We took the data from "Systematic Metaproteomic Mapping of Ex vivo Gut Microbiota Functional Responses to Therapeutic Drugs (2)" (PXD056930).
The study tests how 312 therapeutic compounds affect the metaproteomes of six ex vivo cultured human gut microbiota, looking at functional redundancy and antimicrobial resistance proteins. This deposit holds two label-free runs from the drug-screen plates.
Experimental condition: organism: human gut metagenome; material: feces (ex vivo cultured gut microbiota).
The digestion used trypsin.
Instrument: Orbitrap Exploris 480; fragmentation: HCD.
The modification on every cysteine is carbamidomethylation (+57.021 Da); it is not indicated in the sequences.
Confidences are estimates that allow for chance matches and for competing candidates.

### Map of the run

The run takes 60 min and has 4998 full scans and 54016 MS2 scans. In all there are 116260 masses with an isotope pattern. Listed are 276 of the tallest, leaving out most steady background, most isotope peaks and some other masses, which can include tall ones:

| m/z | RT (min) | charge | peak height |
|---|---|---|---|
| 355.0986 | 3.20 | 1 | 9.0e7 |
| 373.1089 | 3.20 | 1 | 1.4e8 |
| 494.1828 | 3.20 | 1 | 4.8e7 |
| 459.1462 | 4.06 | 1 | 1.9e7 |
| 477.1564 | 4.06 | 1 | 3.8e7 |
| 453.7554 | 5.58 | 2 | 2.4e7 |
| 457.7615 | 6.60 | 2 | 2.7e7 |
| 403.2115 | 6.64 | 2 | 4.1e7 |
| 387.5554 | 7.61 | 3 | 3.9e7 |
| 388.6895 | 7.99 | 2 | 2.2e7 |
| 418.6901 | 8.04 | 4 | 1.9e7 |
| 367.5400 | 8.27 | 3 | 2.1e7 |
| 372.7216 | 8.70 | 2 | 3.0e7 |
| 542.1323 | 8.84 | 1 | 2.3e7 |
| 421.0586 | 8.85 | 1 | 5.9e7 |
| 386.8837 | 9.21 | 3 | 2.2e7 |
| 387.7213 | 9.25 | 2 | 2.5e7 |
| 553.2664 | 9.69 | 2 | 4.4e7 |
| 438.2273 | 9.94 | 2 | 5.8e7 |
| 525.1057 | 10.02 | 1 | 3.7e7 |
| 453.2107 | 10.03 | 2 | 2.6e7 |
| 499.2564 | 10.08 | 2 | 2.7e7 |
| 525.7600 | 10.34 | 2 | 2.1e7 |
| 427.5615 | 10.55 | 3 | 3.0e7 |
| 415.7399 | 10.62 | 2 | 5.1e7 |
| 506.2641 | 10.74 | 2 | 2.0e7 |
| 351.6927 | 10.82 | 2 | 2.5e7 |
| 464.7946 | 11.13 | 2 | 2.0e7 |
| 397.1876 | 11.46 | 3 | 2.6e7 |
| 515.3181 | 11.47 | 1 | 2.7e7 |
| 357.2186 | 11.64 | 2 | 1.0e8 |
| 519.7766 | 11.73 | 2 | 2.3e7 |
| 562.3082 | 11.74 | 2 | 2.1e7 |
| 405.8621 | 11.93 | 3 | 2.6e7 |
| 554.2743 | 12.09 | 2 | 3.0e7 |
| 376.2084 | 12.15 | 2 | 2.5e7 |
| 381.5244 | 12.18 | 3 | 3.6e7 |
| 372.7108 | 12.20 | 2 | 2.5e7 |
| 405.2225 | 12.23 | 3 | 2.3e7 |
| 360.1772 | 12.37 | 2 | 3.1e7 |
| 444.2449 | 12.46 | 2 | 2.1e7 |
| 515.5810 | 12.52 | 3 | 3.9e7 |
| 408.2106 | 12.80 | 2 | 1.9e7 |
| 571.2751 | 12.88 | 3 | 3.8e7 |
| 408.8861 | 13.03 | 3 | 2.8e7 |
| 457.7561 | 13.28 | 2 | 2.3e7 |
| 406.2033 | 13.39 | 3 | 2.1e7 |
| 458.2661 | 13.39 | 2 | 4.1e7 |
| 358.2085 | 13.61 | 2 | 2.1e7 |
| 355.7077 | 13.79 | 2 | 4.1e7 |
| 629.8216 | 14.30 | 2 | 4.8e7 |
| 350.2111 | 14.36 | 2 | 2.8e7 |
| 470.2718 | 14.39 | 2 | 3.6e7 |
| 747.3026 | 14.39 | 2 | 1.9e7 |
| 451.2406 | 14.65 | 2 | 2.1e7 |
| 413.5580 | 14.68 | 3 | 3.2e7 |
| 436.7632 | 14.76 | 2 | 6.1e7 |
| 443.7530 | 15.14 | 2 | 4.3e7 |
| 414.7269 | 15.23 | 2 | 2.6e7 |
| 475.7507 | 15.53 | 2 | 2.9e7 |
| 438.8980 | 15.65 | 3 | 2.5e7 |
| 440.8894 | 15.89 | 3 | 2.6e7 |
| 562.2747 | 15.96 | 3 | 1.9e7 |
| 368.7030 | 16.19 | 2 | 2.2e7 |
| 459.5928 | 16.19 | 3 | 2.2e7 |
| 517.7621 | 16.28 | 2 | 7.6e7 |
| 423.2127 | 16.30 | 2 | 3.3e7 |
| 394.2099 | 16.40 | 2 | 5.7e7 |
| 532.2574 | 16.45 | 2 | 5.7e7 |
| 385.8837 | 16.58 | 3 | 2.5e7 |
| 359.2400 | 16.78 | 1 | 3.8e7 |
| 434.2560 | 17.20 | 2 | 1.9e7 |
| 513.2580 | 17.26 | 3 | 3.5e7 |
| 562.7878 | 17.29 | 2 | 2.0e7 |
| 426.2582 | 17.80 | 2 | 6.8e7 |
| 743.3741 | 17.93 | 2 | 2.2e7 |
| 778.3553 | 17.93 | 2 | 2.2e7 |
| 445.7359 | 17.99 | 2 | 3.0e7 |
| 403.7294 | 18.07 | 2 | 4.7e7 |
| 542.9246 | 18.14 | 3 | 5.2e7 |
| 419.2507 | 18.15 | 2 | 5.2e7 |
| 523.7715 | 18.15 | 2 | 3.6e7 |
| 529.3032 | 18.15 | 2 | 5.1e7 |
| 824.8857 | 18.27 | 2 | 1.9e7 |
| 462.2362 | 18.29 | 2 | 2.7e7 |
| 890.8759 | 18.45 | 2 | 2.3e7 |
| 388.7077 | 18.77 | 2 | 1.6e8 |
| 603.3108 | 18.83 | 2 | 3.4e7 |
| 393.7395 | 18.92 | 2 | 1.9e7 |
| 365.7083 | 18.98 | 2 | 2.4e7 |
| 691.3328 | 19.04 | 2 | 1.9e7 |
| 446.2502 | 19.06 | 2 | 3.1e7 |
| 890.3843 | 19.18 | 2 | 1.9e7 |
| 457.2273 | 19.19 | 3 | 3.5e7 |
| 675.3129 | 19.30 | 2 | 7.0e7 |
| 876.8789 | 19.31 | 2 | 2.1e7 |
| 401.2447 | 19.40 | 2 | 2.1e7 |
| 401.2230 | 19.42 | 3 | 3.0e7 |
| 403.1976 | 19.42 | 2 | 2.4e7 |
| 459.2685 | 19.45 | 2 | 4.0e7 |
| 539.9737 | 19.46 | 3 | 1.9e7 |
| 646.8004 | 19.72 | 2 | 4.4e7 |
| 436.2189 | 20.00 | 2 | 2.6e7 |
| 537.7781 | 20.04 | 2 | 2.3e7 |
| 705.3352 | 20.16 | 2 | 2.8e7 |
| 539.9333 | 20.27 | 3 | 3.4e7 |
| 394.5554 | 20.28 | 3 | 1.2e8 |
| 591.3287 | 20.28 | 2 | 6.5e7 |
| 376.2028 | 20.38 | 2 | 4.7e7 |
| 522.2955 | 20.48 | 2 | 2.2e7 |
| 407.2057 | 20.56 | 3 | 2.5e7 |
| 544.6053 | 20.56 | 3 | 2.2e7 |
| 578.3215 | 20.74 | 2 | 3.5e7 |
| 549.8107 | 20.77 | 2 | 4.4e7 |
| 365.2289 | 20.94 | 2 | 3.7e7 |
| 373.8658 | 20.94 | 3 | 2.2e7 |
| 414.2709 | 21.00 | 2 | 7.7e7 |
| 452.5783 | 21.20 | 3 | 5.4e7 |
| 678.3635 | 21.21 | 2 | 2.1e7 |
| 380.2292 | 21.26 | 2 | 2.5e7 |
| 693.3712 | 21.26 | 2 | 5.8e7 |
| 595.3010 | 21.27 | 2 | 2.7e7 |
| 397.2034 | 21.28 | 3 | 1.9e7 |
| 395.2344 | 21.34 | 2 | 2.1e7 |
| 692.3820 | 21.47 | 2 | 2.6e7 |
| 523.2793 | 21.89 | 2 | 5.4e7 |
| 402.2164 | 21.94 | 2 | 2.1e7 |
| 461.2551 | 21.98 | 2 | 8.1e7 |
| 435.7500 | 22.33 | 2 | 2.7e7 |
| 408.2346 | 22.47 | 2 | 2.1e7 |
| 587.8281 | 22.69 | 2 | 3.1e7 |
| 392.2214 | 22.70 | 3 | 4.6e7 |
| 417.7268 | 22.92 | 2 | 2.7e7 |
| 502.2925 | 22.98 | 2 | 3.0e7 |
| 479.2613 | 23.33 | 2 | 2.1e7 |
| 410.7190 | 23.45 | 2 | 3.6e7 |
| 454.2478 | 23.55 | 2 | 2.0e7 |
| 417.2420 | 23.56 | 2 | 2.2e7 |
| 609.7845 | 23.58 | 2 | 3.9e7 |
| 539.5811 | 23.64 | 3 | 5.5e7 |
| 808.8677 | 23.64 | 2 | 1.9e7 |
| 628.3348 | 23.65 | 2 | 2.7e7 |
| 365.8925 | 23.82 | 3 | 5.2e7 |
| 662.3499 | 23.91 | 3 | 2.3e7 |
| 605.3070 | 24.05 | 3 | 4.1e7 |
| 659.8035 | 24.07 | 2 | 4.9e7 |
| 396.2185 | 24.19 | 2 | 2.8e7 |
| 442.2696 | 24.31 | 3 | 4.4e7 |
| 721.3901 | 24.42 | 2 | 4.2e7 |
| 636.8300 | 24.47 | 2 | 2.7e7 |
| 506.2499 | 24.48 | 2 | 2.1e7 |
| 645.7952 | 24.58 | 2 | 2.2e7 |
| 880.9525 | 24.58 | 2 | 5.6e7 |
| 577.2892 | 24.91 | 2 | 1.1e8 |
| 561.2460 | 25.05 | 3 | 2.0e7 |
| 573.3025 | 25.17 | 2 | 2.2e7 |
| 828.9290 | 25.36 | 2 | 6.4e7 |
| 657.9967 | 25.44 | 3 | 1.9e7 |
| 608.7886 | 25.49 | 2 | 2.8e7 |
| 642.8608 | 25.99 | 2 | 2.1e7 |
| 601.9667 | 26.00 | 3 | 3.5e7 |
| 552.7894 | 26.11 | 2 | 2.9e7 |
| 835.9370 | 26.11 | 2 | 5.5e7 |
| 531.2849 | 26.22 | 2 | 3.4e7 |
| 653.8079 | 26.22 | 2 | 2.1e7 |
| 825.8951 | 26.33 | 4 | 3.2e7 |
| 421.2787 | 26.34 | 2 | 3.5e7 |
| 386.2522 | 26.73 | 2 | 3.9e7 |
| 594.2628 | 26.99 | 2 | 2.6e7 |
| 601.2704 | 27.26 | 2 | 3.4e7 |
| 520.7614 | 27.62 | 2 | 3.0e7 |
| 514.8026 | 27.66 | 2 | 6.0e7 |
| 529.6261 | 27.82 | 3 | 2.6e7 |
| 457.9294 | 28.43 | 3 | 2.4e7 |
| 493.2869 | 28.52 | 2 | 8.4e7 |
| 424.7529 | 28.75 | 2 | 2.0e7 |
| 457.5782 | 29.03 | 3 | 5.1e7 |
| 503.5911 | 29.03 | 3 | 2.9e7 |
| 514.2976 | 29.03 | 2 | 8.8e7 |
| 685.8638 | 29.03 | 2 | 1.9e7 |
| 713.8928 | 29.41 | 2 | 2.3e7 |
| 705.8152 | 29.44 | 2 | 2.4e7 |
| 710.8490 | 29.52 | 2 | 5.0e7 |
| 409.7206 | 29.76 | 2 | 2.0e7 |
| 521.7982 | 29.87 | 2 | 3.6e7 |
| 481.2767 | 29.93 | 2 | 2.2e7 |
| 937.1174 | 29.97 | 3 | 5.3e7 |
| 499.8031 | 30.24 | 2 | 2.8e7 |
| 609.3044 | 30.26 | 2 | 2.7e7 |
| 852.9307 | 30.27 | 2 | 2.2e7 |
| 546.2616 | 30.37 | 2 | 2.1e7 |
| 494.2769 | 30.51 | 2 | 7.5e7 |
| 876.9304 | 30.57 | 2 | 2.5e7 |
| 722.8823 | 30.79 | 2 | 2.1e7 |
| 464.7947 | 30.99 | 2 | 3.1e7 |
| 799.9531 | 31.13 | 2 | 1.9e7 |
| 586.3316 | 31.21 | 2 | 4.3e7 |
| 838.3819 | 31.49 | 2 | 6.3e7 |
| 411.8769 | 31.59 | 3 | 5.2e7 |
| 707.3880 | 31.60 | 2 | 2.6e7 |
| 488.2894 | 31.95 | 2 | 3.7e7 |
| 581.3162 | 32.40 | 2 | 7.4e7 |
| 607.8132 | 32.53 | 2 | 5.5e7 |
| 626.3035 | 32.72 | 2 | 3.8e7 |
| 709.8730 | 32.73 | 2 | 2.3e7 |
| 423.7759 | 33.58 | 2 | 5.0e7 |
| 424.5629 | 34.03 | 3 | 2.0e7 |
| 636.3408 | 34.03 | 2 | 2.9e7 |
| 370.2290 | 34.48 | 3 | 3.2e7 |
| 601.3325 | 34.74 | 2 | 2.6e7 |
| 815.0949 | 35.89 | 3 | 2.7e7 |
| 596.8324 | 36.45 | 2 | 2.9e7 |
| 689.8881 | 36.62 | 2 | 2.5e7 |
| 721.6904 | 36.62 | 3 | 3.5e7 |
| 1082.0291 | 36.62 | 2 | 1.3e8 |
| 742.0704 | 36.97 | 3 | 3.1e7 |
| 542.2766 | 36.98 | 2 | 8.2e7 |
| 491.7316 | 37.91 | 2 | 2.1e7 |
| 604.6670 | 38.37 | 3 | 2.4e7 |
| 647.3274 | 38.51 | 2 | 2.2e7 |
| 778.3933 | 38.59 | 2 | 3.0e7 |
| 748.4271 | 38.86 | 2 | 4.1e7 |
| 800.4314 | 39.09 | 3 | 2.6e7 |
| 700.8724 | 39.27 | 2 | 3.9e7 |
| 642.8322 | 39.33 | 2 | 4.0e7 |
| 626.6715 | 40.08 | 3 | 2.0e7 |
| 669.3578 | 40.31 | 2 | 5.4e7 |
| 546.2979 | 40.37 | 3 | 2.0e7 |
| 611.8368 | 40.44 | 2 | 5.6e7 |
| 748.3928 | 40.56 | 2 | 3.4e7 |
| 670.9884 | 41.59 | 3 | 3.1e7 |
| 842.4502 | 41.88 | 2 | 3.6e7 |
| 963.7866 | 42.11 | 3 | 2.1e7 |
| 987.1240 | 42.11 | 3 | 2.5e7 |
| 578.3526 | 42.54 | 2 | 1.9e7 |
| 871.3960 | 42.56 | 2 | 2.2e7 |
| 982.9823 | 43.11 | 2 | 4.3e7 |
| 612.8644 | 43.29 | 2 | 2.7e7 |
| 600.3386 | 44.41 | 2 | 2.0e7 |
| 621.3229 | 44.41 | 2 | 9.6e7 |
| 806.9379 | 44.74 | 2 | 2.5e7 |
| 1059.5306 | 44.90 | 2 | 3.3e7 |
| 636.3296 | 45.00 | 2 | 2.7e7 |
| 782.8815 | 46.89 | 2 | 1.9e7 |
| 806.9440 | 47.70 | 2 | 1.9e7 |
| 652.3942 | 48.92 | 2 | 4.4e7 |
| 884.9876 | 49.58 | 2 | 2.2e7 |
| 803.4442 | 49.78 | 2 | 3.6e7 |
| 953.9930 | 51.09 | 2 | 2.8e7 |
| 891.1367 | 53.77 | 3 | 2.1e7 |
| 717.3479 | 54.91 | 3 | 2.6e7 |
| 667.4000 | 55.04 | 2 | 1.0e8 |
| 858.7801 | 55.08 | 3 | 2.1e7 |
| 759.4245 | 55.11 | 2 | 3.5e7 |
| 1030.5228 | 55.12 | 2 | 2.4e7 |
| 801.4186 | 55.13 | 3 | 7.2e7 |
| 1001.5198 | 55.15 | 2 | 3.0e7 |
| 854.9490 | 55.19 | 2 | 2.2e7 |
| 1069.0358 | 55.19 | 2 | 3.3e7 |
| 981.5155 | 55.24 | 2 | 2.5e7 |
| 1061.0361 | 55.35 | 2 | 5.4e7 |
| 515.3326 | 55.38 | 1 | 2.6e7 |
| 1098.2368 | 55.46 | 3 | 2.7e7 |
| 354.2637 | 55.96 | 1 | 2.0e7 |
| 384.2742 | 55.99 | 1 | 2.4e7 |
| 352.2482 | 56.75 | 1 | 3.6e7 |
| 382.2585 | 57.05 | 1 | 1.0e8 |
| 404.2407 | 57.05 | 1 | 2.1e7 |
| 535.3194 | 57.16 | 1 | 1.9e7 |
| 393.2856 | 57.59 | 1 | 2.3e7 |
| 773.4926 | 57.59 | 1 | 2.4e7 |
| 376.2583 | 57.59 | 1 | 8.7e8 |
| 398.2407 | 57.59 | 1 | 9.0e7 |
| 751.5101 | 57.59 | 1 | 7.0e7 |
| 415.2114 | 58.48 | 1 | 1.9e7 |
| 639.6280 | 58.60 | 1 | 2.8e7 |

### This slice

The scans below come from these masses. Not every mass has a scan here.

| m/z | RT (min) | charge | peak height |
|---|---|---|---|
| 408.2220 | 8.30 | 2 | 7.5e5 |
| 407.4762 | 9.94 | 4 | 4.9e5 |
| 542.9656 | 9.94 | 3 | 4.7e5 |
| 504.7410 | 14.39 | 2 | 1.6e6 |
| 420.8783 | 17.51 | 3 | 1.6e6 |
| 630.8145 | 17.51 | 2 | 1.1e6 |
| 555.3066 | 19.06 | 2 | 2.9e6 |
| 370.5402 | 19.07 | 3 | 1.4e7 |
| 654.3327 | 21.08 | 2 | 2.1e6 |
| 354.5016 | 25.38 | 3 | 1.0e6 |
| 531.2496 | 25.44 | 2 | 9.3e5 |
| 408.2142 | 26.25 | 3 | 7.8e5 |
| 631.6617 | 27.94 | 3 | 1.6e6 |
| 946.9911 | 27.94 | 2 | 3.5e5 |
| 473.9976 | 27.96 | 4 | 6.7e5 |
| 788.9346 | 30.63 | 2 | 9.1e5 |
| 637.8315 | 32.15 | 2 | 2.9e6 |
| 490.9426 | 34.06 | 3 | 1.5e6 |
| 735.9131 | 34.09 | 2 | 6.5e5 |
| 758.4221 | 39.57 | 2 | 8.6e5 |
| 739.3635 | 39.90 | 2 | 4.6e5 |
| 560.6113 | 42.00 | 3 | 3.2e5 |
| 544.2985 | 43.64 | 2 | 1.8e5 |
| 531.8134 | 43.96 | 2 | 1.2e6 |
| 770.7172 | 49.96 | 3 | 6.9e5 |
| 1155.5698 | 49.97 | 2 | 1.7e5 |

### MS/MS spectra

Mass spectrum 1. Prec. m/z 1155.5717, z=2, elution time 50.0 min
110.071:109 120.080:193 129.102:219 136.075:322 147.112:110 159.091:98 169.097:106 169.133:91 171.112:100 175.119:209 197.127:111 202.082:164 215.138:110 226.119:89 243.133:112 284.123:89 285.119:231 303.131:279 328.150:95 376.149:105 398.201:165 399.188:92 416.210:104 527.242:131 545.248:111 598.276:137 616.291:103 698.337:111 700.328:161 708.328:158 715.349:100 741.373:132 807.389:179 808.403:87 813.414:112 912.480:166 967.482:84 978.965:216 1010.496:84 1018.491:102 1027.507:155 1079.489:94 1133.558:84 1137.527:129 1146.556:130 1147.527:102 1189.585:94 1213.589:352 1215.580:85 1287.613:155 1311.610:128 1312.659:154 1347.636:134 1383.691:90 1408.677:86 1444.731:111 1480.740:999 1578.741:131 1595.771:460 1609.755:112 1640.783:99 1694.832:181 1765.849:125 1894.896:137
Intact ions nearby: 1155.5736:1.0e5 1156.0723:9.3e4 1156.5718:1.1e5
Peak annotations:
ion	m/z
y1 +R	175.12
y6	700.33
y7 +I	813.41
y8 +V	912.48
y9 +D	1027.51
y10 +W	1213.59
y11 +V	1312.66
y12 +A	1383.69
y13 +P	1480.74
y14 +D	1595.77
y15 +V	1694.83
y16 +A	1765.85
y17 +E	1894.90
b2 +SN	202.08
b3 +T	303.13
b4 +I	416.21
b5 +E	545.25
b6 +A	616.29
b7 +V	715.35
y9-NH3	1010.50
y14-NH3	1578.74
b3-H2O	285.12
b4-H2O	398.20
b4-NH3	399.19
b5-H2O	527.24
b6-H2O	598.28
b7-NH3	698.34
prec-H2O 2+	1146.56
internal PA	169.10
internal AV	171.11
internal TI-H2O	197.13
internal TI	215.14
internal IE	243.13
internal DPA	284.12
imm H	110.07
imm W	159.09
Potential peptides:
1. SNTIEAVDPAVWDVISHETAR | 99%

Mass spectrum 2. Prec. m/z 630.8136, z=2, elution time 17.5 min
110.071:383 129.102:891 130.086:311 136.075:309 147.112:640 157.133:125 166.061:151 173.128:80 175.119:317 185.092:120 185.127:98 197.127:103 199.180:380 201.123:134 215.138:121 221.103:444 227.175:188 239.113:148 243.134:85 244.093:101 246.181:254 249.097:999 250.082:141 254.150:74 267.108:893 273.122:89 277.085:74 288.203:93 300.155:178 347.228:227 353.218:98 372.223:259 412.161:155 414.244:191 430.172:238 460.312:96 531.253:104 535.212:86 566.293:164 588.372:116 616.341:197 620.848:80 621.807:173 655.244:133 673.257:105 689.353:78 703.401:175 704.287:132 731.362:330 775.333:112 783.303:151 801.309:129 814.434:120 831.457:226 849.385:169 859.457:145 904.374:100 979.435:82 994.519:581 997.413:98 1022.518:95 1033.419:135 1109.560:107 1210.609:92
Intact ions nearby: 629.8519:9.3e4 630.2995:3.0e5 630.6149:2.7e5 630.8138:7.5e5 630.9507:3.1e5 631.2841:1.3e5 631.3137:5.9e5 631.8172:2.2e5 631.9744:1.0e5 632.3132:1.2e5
Peak annotations:
ion	m/z
y1 +K	147.11
y2 +V	246.18
y3 +T	347.23
y4 +L	460.31
y5 +Q	588.37
y6 +D	703.40
y7 +Q	831.46
y8 +Y	994.52
y9 2+ +H	566.29
b2 +EH	267.11
b3 +Y	430.17
b5 +QD	673.26
b6 +Q	801.31
y1-H2O	129.10
y1-NH3	130.09
y7-NH3	814.43
b2-H2O	249.10
b3-H2O	412.16
b5-H2O	655.24
b6-H2O	783.30
a2	239.11
prec-H2O 2+	621.81
internal TV-CO	173.13
internal LT-H2O	197.13
internal TV	201.12
internal LT	215.14
internal QD	244.09
internal YQDQ	535.21
imm H	110.07
imm Y	136.08
Potential peptides:
1. EHYQDQLTVK | 99%

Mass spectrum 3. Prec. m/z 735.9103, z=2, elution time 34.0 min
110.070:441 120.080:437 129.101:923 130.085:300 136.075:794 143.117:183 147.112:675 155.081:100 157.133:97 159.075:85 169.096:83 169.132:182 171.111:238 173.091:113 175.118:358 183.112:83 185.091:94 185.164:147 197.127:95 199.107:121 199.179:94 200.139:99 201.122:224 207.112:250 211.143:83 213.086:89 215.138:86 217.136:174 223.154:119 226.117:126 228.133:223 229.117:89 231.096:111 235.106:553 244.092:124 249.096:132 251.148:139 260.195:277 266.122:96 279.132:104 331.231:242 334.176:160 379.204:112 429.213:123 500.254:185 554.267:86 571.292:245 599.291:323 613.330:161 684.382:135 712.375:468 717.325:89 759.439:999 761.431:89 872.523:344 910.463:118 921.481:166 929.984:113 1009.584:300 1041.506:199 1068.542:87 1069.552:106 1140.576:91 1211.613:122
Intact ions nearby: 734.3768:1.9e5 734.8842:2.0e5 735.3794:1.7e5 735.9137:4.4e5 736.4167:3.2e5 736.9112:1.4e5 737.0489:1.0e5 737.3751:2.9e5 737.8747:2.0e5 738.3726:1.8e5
Peak annotations:
ion	m/z
y1 +K	147.11
y2 +L	260.20
y3 +A	331.23
y7	759.44
y8 +I	872.52
y9 +H	1009.58
b2 +YA	235.11
b3 +V	334.18
b5 +QH	599.29
b6 +I	712.38
b8 +PT	910.46
b9 +M	1041.51
b10 +V	1140.58
b11 +A	1211.61
y1-H2O	129.10
y1-NH3	130.09
a2	207.11
a5	571.29
a6	684.38
internal AV-CO	143.12
internal AV	171.11
internal PT	199.11
internal VQ-CO	200.14
internal IP	211.14
internal HI-CO	223.15
internal VQ	228.13
internal HI	251.15
internal QH	266.12
internal QHI	379.20
internal PTMV	429.21
internal PTMVA	500.25
internal PTMVAL	613.33
imm H	110.07
imm Y	136.08
Potential peptides:
1. YAVQHIPTMVALK | 99%

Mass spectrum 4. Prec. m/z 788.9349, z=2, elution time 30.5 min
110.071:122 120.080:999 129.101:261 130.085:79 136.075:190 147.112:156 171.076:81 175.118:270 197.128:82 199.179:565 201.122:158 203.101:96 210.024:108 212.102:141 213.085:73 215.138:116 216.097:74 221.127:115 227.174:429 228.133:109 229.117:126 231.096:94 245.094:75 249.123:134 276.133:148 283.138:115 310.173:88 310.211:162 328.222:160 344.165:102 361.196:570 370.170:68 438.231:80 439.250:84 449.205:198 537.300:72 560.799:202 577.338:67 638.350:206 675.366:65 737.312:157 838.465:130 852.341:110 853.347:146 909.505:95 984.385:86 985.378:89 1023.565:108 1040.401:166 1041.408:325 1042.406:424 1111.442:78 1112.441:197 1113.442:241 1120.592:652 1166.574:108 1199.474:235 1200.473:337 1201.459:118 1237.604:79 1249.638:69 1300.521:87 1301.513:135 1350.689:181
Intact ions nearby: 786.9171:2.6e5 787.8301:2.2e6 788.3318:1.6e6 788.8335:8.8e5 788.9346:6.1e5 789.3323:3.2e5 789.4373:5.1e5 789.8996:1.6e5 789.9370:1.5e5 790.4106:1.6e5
Peak annotations:
ion	m/z
y1 +K	147.11
y2 +Y	310.17
y3 +Q	438.23
y4 +V	537.30
y5 +T	638.35
y7 +SI	838.47
y8 +A	909.51
y10 +PN	1120.59
y10 2+	560.80
y11 +E	1249.64
y12 +T	1350.69
b2 +IL	227.17
b3 +T	328.22
y1-H2O	129.10
y1-NH3	130.09
b3-H2O	310.21
b4-H2O	439.25
a2	199.18
internal PNA	283.14
internal PNAS	370.17
imm Y	136.08
Potential peptides:
1. ILTEPNASITVQYK | 99%

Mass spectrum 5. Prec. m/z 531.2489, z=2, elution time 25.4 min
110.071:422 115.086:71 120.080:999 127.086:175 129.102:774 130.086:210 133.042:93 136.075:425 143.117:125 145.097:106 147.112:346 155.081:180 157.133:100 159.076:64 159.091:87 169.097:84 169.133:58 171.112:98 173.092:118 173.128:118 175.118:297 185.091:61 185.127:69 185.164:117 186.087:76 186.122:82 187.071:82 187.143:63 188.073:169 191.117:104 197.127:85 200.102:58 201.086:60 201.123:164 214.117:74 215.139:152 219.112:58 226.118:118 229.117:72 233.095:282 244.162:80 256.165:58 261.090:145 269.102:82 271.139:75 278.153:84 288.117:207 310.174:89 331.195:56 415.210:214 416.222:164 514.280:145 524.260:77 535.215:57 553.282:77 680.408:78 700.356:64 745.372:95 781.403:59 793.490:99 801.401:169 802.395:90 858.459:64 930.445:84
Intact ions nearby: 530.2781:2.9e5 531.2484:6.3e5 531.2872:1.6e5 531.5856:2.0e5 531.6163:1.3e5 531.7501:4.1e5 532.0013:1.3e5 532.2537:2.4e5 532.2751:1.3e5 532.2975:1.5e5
Peak annotations:
ion	m/z
y1 +K	147.11
y2 +M	278.15
y3 +H	415.21
y4 +V	514.28
y5 +W	700.36
y6 +T	801.40
y7 +E	930.45
b2 +ME	261.09
y1-H2O	129.10
y1-NH3	130.09
a2	233.10
internal TWVH	524.26
imm H	110.07
imm W	159.09
Potential peptides:
1. METWVHMK | 99%

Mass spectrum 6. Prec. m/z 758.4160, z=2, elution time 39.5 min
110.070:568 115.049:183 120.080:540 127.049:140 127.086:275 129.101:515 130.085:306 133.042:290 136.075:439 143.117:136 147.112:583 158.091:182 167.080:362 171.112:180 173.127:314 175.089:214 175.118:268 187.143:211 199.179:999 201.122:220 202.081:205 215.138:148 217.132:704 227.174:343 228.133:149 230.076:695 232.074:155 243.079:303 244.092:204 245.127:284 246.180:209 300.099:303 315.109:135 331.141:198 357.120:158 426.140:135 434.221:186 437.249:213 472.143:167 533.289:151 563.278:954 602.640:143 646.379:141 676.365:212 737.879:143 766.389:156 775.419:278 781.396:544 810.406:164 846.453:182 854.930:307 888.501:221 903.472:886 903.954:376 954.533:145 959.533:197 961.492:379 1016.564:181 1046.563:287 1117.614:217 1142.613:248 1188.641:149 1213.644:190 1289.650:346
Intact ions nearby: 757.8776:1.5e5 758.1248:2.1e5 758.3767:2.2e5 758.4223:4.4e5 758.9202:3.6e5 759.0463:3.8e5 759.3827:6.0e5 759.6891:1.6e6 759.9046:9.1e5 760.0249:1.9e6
Peak annotations:
ion	m/z
y1 +K	147.11
y4 +DTA	434.22
y5 +V	533.29
y6 +I	646.38
y7 +E	775.42
y8 +L	888.50
y9 +A	959.53
y10 +S	1046.56
y12 +DQ	1289.65
b2 +LI	227.17
y1-H2O	129.10
y1-NH3	130.09
y2-NH3	201.12
a2	199.18
Potential peptides:
1. LIDQSALEIVDTAK | 99%

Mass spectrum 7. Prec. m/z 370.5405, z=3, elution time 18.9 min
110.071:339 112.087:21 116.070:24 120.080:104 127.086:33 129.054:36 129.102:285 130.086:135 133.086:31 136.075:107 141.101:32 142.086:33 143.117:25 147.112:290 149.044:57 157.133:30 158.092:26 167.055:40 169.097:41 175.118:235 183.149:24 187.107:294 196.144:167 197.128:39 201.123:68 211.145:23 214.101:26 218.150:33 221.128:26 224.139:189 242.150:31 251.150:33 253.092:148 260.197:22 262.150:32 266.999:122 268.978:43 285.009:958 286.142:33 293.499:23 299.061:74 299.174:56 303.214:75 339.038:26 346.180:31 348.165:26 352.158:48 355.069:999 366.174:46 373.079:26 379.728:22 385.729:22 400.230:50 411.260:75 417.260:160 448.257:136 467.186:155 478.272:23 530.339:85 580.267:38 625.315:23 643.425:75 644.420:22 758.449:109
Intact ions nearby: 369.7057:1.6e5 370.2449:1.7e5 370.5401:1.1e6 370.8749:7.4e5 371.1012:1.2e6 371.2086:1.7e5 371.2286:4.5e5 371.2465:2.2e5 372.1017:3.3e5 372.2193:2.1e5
Peak annotations:
ion	m/z
y1 +R	175.12
y2 +K	303.21
y3 +N	417.26
y4 +L	530.34
y5 +I	643.43
y6 +D	758.45
y6 2+	379.73
y7 2+ +H	448.26
y7 3+	299.17
b3 +DVH	352.16
b4 +D	467.19
b5 +I	580.27
y1-NH3	158.09
y3-NH3	400.23
a2	187.11
internal HDI	366.17
imm H	110.07
imm R-NH3	112.09
Potential peptides:
1. DVHDILNKR | 99%

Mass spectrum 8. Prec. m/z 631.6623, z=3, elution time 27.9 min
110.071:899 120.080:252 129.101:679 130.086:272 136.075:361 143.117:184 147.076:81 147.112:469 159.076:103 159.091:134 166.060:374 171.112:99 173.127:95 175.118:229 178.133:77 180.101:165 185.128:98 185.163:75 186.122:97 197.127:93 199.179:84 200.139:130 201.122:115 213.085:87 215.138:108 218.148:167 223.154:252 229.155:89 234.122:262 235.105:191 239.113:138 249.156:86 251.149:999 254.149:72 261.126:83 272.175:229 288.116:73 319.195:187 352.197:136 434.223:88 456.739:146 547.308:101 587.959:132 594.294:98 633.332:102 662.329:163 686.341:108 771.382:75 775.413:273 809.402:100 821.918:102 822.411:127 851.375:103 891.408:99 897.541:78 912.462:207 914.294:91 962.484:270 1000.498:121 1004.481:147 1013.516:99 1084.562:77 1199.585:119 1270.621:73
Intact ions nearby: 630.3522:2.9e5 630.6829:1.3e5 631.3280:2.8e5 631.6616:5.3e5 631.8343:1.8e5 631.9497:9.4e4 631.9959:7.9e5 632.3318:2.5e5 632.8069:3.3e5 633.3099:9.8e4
Peak annotations:
ion	m/z
y1 +K	147.11
y2 +A	218.15
y3 +T	319.20
y4 +D	434.22
y5 +I	547.31
y6 +D	662.33
y7 +L	775.41
y8 +H	912.46
y8 2+	456.74
y9 +T	1013.52
y10 +A	1084.56
y11 +D	1199.59
y12 +A	1270.62
y13 2+ +T	686.34
y15 2+ +GL	771.38
y16 2+ +T	821.92
b2 +LH	251.15
b3 +T	352.20
b8	809.40
y1-H2O	129.10
y1-NH3	130.09
y2-H2O	200.14
y2-NH3	201.12
a2	223.15
internal GL-CO	143.12
internal TG	159.08
internal GL	171.11
internal LT-H2O	197.13
internal LT	215.14
internal HT	239.11
internal TAD	288.12
imm H	110.07
Potential peptides:
1. LHTGLTADATHLDIDTAK | 99%

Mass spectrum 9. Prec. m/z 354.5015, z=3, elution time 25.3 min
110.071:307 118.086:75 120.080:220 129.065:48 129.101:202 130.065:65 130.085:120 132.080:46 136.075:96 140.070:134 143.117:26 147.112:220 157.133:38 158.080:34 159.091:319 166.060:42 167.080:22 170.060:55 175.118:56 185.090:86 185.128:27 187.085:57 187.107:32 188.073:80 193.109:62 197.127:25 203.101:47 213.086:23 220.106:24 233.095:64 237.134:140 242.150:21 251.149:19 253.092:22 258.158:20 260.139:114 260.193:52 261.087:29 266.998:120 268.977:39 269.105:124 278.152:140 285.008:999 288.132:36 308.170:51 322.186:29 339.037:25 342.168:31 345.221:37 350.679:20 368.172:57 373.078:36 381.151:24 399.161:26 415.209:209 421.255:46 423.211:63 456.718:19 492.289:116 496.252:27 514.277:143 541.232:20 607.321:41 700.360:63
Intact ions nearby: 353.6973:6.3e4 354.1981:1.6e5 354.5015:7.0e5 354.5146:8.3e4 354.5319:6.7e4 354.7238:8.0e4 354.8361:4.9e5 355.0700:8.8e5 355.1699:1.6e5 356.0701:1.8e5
The same neutral mass as scan 5, at another charge and at about the same time. Recurring here: that scan's b2, y1, y2, y3, y4 and y5.
Peak annotations:
ion	m/z
y1 +K	147.11
y2 +M	278.15
y3 +H	415.21
y4 +V	514.28
y5 +W	700.36
y5 2+	350.68
b2 +ME	261.09
y1-H2O	129.10
y1-NH3	130.09
y2-H2O	260.14
y5-NH3 2+	342.17
y7-H2O 2+	456.72
a2	233.10
internal VHM	368.17
internal WVH	423.21
imm H	110.07
imm W	159.09
Potential peptides:
1. METWVHMK | 99%

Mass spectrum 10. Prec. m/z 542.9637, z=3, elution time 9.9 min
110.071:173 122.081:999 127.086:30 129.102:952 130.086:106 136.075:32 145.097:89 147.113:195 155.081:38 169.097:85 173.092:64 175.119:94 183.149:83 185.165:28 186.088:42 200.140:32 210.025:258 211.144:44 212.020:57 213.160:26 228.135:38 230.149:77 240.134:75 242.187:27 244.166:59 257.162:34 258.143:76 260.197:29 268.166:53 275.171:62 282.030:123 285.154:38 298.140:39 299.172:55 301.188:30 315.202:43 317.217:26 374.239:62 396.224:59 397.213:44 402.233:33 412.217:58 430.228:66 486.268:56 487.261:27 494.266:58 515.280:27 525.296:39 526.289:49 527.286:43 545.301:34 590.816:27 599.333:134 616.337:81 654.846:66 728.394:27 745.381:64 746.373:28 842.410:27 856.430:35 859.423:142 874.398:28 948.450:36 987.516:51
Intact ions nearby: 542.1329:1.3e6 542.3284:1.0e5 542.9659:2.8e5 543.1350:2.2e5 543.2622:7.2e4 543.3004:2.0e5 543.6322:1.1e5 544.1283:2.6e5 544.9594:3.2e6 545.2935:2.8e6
Peak annotations:
ion	m/z
y1 +K	147.11
y2 +L	260.20
y3 +G	317.22
y5 +NN	545.30
y6 +A	616.34
y7 +E	745.38
y8 +N	859.42
y9 +K	987.52
y9 2+	494.27
y11 2+ +PI	599.33
b2 +AT	173.09
b3 +K	301.19
b4 +E	430.23
b5 +P	527.29
y1-H2O	129.10
y1-NH3	130.09
y2-H2O	242.19
y8-NH3	842.41
y11-NH3 2+	590.82
y12-H2O 2+	654.85
b2-H2O	155.08
b4-H2O	412.22
a2	145.10
a4	402.23
internal NGL	285.15
Potential peptides:
1. ATKEPIKNEANNGLK | 99%

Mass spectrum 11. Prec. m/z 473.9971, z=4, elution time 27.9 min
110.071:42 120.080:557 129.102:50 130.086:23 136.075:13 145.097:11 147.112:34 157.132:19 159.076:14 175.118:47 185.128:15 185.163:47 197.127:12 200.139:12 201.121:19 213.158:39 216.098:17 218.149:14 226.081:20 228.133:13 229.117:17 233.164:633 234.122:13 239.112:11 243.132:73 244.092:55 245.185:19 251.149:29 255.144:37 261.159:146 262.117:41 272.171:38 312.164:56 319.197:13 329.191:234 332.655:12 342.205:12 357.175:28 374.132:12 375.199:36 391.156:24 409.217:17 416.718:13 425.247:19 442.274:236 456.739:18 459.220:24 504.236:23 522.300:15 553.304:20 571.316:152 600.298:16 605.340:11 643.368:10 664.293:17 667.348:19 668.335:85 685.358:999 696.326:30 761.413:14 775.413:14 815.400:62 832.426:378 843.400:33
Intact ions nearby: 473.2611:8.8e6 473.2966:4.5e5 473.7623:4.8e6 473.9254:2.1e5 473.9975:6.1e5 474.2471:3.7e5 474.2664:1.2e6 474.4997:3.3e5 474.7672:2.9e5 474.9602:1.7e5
Same neutral mass as scan 8, in a different charge state and at about the same time. The peaks in common include scan 8's b2, y1, y2, y3, y7 and y8 2+.
Peak annotations:
ion	m/z
y1 +K	147.11
y2 +A	218.15
y3 +T	319.20
y7	775.41
y8 2+ +H	456.74
y11 2+ +DAT	600.30
b2 +LH	251.15
b4 +TG	409.22
b5 +L	522.30
y1-H2O	129.10
y1-NH3	130.09
y2-H2O	200.14
y2-NH3	201.12
b6-H2O	605.34
imm H	110.07
Potential peptides:
1. LHTGLTADATHLDIDTAK | 90%

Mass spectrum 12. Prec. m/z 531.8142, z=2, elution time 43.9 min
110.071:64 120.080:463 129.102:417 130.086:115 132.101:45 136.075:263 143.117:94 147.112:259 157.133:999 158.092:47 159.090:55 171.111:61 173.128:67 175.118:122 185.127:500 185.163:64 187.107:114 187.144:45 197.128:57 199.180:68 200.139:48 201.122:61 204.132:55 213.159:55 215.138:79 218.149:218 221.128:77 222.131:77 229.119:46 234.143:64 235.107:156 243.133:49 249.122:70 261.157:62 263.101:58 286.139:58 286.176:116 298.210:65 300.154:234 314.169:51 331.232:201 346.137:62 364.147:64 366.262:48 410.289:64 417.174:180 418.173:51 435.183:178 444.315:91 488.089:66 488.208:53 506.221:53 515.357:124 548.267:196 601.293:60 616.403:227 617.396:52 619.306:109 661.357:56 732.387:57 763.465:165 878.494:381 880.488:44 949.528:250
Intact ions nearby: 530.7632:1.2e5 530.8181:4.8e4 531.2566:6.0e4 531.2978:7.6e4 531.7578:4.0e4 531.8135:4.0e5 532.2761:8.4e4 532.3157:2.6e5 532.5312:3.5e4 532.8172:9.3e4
Peak annotations:
ion	m/z
y1 +K	147.11
y2 +A	218.15
y3 +L	331.23
y4 +L	444.32
y5 +A	515.36
y6 +T	616.40
y7 +F	763.47
y8 +D	878.49
y9 +A	949.53
b2 +LA	185.13
b3 +D	300.15
b5 +FT	548.27
b6 +A	619.31
b7 +L	732.39
y1-H2O	129.10
y1-NH3	130.09
y2-H2O	200.14
y2-NH3	201.12
b6-H2O	601.29
a2	157.13
internal FT-CO	221.13
internal DF-CO	235.11
internal FT	249.12
internal DF	263.10
internal TAL	286.18
internal ALL	298.21
internal DFT-H2O	346.14
internal DFT	364.15
internal ADFT	435.18
imm F	120.08
Potential peptides:
1. LADFTALLAK | 99%

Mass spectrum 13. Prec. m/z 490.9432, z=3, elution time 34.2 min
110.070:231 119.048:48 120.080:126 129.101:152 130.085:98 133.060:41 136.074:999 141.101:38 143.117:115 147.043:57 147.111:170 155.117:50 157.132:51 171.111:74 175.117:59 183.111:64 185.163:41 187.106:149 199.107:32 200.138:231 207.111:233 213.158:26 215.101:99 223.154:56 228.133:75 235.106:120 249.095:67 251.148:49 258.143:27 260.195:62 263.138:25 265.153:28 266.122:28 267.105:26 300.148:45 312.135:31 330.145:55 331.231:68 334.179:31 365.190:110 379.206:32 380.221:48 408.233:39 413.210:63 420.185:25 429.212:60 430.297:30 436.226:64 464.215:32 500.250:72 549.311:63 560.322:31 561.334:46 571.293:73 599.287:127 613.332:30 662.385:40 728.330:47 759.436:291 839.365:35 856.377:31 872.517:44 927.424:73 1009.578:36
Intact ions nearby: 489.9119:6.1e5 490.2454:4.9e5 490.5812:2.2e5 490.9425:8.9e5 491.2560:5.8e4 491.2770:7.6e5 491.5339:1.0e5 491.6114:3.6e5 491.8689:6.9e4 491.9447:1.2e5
Same neutral mass as scan 3, in a different charge state and at about the same time. Shared peaks include that scan's b2, b5, y1, y2, y3, y7, y8 and y9.
Peak annotations:
ion	m/z
y1 +K	147.11
y2 +L	260.20
y3 +A	331.23
y4 +V	430.30
y5 +M	561.33
y6 +T	662.39
y7 +P	759.44
y7 2+	380.22
y8 +I	872.52
y9 +H	1009.58
b2 +YA	235.11
b5 +VQH	599.29
b5 2+	300.15
y1-H2O	129.10
y1-NH3	130.09
y10-H2O 2+	560.32
a2	207.11
a5	571.29
internal AV-CO	143.12
internal AV	171.11
internal PT	199.11
internal VQ-CO	200.14
internal HI-CO	223.15
internal VQ	228.13
internal HI	251.15
internal QH	266.12
internal PTM-H2O	312.14
internal PTM	330.15
internal VQH	365.19
internal QHI	379.21
internal PTMV	429.21
internal AVQH	436.23
internal PTMVA	500.25
internal PTMVAL	613.33
imm H	110.07
imm Y	136.07
Potential peptides:
1. YAVQHIPTMVALK | 99%

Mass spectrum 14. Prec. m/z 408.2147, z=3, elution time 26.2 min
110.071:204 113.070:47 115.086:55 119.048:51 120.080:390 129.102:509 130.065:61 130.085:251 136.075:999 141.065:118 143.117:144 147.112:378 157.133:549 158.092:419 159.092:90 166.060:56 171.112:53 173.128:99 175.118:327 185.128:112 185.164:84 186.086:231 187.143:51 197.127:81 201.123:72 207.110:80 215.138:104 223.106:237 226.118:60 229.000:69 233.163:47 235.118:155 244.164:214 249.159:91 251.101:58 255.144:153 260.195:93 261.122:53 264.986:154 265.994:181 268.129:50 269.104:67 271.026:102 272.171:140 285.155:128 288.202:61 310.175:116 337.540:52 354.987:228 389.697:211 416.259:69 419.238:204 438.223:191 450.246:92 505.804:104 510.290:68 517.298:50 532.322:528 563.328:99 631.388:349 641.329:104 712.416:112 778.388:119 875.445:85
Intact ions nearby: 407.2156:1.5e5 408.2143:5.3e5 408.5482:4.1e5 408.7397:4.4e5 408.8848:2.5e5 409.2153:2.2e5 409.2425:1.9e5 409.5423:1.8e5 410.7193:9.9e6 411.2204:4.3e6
Peak annotations:
ion	m/z
y1 +K	147.11
y2 +Y	310.18
y4 +TV	510.29
y5 +M	641.33
y6 +H	778.39
y6 2+	389.70
y7 +P	875.45
y7 2+	438.22
b2 +AL	185.13
y1-H2O	129.10
y1-NH3	130.09
a2	157.13
imm H	110.07
imm Y	136.08
Potential peptides:
1. ALYPHMTVYK | 99%

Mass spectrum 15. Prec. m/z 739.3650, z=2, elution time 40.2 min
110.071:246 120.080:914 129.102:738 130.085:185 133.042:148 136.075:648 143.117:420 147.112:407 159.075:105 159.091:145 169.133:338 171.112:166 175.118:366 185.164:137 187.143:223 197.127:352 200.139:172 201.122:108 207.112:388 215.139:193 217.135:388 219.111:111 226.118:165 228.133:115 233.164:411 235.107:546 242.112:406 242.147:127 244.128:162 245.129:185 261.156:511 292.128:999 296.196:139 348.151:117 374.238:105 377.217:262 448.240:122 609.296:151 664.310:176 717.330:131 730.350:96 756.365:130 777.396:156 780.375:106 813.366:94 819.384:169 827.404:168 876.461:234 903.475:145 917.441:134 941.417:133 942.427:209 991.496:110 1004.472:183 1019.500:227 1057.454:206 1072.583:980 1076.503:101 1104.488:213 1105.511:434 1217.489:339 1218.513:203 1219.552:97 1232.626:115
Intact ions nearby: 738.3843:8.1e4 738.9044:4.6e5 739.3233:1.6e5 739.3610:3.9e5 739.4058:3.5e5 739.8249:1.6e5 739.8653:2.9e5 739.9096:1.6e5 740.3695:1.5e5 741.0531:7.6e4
Peak annotations:
ion	m/z
y1 +K	147.11
y2 +N	261.16
y3 +I	374.24
y7	780.38
y8 +H	917.44
y9 +S	1004.47
y10 +T	1105.51
b2 +AS	159.08
b8	813.37
b10 +AG	941.42
b11 +Y	1104.49
b12 2+ +I	609.30
y1-H2O	129.10
y1-NH3	130.09
y2-NH3	244.13
b3-H2O	242.11
prec-H2O 2+	730.35
internal AGY	292.13
imm H	110.07
imm Y	136.08
Potential peptides:
1. ASTITSHDAGYINK | 99%

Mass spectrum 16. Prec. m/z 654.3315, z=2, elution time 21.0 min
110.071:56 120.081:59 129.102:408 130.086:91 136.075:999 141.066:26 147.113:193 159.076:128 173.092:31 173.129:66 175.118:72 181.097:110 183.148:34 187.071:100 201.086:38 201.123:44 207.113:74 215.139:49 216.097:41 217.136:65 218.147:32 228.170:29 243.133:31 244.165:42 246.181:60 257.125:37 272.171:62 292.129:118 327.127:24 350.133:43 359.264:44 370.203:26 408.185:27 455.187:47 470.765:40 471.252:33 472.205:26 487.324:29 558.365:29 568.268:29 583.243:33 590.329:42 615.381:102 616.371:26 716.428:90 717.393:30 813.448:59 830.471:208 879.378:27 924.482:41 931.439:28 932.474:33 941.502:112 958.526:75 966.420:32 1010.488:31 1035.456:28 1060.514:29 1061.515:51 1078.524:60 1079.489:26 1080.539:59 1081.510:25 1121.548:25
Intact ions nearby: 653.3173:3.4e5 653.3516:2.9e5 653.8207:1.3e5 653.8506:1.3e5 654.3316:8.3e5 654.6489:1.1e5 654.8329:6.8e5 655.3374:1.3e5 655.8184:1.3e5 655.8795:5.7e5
Peak annotations:
ion	m/z
y1 +K	147.11
y2 +V	246.18
y3 +L	359.26
y4 +Q	487.32
y5 +A	558.37
y6 +G	615.38
y7 +T	716.43
y8 +N	830.47
y9 +Q	958.53
b2 +DA	187.07
b3 +Y	350.13
y1-H2O	129.10
y1-NH3	130.09
y2-H2O	228.17
y8-NH3	813.45
y9-NH3	941.50
y9-H2O 2+	470.77
y9-NH3 2+	471.25
a2	159.08
internal NT	216.10
internal GAQ	257.13
internal YQ	292.13
imm Y	136.08
Potential peptides:
1. DAYQNTGAQLVK | 99%

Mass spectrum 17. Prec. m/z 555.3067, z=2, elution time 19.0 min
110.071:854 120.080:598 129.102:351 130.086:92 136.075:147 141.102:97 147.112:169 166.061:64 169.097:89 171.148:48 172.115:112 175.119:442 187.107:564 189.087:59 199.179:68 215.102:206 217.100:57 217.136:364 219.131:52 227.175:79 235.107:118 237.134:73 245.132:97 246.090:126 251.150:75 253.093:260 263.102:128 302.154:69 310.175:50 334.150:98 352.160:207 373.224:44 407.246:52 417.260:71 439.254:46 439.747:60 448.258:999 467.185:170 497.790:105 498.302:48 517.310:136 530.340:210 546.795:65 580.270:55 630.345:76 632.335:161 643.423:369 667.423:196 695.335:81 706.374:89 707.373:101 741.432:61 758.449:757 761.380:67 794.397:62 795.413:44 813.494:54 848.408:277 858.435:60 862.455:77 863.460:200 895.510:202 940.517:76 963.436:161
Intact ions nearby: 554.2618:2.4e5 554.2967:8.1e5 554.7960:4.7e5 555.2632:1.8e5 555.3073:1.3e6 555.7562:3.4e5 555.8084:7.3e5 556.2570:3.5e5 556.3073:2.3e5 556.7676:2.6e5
Same neutral mass as scan 7, in a different charge state and at about the same time. Recurring here: that scan's b4, b5, y1, y3, y4, y5, y6 and y7 2+.
Peak annotations:
ion	m/z
y1 +R	175.12
y3 +NK	417.26
y4 +L	530.34
y5 +I	643.42
y6 +D	758.45
y7 +H	895.51
y7 2+	448.26
y8 2+ +V	497.79
b2 +DV	215.10
b3 +H	352.16
b4 +D	467.19
b5 +I	580.27
y7-H2O 2+	439.25
y7-NH3 2+	439.75
b3-H2O	334.15
a2	187.11
prec-NH3 2+	546.80
internal IL-CO	199.18
internal IL	227.18
internal VH	237.13
internal HD	253.09
imm H	110.07
Potential peptides:
1. DVHDILNKR | 99%

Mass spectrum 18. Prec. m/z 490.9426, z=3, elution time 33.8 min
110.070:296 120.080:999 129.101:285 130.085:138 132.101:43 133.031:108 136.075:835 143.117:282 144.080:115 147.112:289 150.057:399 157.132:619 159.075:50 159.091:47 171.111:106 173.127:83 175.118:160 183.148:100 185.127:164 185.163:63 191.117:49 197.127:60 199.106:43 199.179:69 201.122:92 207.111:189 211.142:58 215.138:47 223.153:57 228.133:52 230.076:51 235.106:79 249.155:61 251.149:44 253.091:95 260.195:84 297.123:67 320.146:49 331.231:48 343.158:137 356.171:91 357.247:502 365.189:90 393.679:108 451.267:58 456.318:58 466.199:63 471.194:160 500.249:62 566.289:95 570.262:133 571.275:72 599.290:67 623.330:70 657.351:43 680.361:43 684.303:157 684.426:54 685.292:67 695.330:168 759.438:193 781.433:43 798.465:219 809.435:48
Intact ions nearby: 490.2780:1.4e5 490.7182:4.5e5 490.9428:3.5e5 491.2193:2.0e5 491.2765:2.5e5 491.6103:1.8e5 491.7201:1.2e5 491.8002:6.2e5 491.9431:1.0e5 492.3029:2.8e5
The same neutral mass as scan 3, at another charge and at about the same time. Shared peaks include that scan's b2, b5, y1, y2, y3 and y7.
Peak annotations:
ion	m/z
y1 +K	147.11
y2 +L	260.20
y3 +A	331.23
y7	759.44
b2 +YA	235.11
b5 +VQH	599.29
y1-H2O	129.10
y1-NH3	130.09
a2	207.11
internal VQH	365.19
internal PTMVA	500.25
imm H	110.07
imm Y	136.08
Potential peptides:
1. YAVQHIPTMVALK | 99%

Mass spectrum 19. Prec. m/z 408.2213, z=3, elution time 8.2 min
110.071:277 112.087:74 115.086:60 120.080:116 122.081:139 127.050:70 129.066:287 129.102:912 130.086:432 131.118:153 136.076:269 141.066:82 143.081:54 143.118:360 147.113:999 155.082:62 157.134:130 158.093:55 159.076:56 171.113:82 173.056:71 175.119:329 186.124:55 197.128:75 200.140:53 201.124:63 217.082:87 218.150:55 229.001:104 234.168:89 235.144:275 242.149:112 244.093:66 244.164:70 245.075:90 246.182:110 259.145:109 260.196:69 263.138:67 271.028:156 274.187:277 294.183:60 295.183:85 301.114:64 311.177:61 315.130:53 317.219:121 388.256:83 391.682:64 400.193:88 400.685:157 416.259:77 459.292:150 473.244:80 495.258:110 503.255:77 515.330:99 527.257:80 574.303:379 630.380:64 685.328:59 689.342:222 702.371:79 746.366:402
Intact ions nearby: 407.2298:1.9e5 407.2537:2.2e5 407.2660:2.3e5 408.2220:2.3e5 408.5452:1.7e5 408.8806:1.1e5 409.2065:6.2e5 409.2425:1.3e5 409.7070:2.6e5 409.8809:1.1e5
Peak annotations: -
Potential peptides: no reliable match

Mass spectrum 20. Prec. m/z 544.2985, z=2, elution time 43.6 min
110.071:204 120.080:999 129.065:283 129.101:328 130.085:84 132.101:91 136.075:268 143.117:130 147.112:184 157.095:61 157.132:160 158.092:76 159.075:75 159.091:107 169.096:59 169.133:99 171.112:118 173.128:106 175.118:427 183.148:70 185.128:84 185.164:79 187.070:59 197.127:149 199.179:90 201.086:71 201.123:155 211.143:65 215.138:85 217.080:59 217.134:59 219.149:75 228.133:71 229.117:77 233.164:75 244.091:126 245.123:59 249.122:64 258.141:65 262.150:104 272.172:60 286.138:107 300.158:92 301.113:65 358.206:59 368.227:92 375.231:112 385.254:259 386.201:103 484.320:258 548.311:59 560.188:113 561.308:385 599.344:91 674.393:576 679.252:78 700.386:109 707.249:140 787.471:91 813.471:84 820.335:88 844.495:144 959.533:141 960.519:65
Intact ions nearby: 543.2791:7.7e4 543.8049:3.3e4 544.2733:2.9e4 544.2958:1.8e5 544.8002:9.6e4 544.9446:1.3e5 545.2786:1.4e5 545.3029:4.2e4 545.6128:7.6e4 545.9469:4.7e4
Peak annotations:
ion	m/z
y1 +R	175.12
y2 +S	262.15
y3 +L	375.23
y4 +W	561.31
y5 +L	674.39
y6 +L	787.47
y7 +G	844.50
y8 +D	959.53
b2 +GA	129.07
b3 +D	244.09
b4 +G	301.11
y1-NH3	158.09
y2-NH3	245.12
y3-NH3	358.21
internal DGL	286.14
imm W	159.09
Potential peptides:
1. GADGLLWLSR | 99%

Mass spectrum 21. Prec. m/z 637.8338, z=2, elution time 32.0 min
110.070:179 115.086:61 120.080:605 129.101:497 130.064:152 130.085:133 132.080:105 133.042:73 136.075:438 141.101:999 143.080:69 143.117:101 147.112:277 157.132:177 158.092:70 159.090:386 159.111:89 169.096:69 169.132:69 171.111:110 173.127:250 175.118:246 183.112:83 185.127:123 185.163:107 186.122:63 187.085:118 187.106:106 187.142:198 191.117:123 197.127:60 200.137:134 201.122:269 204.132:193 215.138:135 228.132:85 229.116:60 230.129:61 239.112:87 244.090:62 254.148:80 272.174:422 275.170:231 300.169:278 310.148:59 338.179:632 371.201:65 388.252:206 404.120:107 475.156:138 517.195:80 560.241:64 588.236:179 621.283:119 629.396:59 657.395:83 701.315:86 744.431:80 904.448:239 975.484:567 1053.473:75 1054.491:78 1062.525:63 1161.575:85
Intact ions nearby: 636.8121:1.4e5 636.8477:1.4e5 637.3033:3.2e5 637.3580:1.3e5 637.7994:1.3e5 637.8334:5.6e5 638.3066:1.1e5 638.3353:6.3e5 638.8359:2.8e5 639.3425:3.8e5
Peak annotations:
ion	m/z
y1 +K	147.11
y2 +G	204.13
y3 +A	275.17
y4 +I	388.25
y6 +QI	629.40
y8 +CD	904.45
y9 +A	975.48
b2 +IW	300.17
b3 +A	371.20
y1-H2O	129.10
y1-NH3	130.09
y2-H2O	186.12
y2-NH3	187.11
b9-NH3	1054.49
a2	272.17
internal CDQ	404.12
internal ACDQ	475.16
imm C(cam)	133.04
imm W	159.09
Potential peptides:
1. IWACDQIIAGK | 99%

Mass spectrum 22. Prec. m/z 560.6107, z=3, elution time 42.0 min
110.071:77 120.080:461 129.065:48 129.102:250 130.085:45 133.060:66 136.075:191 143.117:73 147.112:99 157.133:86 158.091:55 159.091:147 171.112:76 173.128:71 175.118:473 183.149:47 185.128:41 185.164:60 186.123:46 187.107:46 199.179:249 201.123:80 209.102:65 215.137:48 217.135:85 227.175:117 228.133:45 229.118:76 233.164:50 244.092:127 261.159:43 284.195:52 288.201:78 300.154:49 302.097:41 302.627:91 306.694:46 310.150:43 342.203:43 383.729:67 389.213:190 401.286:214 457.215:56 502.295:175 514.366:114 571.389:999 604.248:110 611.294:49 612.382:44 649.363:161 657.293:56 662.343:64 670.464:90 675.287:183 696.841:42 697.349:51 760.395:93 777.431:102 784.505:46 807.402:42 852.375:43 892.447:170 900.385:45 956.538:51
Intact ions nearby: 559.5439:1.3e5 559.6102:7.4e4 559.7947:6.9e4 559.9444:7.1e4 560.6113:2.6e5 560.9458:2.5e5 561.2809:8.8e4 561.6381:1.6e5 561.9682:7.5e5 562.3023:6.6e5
Peak annotations:
ion	m/z
y1 +R	175.12
y3 +VD	389.21
y4 +I	502.30
y5 +F	649.36
y6 +Q	777.43
y7 +D	892.45
b2 +AH	209.10
b3 +T	310.15
b4 +F	457.22
b5 +M[+15.9949]	604.25
b5 2+	302.63
b6 +A	675.29
y1-NH3	158.09
y6-NH3	760.40
b6-CH4SO	611.29
internal AID	300.15
imm H	110.07
imm F	120.08
Potential peptides:
1. AHTFM[+15.9949]AIDQFIVDR | 99%

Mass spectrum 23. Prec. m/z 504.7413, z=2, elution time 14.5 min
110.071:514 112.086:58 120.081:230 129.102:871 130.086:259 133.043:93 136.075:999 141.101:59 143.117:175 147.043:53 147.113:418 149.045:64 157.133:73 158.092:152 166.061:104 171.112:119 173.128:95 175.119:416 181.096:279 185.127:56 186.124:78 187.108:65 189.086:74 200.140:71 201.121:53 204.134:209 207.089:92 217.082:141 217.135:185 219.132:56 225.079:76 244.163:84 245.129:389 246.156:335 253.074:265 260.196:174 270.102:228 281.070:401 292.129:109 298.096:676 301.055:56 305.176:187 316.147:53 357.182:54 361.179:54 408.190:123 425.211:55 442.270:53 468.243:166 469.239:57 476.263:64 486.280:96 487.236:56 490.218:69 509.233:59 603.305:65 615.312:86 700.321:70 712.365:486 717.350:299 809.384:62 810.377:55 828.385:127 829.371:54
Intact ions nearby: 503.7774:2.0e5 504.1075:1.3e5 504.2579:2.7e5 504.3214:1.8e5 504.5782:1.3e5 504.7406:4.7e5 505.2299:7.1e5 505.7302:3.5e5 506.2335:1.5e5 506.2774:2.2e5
Peak annotations:
ion	m/z
y1 +R	175.12
y3 +AD	361.18
y4 +E	490.22
y5 +L	603.31
y6 +N	717.35
b3 +FSG	292.13
y1-NH3	158.09
y6-NH3	700.32
imm R-NH3	112.09
imm F	120.08
Potential peptides:
1. FSGNLEADR | 75%

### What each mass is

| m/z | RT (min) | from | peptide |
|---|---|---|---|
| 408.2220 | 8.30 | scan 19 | unknown |
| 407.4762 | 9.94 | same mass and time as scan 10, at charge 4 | ATKEPIKNEANNGLK |
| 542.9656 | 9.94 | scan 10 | ATKEPIKNEANNGLK |
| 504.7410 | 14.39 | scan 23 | FSGNLEADR (uncertain) |
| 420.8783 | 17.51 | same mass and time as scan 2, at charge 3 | EHYQDQLTVK |
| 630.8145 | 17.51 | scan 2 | EHYQDQLTVK |
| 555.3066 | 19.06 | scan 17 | DVHDILNKR |
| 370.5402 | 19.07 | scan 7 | DVHDILNKR |
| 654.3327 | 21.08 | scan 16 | DAYQNTGAQLVK |
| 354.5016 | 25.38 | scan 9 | METWVHMK |
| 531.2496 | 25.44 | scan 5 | METWVHMK |
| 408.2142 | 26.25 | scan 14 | ALYPHMTVYK |
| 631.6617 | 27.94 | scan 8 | LHTGLTADATHLDIDTAK |
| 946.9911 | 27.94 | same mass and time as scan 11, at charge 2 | LHTGLTADATHLDIDTAK |
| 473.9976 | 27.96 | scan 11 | LHTGLTADATHLDIDTAK |
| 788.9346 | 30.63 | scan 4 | ILTEPNASITVQYK |
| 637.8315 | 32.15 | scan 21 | IWACDQIIAGK |
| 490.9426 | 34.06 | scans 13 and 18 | YAVQHIPTMVALK |
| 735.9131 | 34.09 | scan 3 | YAVQHIPTMVALK |
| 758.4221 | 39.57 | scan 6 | LIDQSALEIVDTAK |
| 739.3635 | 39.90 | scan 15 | ASTITSHDAGYINK |
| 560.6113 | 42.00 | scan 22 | AHTFM[+15.9949]AIDQFIVDR |
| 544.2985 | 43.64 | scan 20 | GADGLLWLSR |
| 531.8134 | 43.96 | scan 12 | LADFTALLAK |
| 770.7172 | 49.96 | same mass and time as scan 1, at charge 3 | SNTIEAVDPAVWDVISHETAR |
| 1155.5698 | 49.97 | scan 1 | SNTIEAVDPAVWDVISHETAR |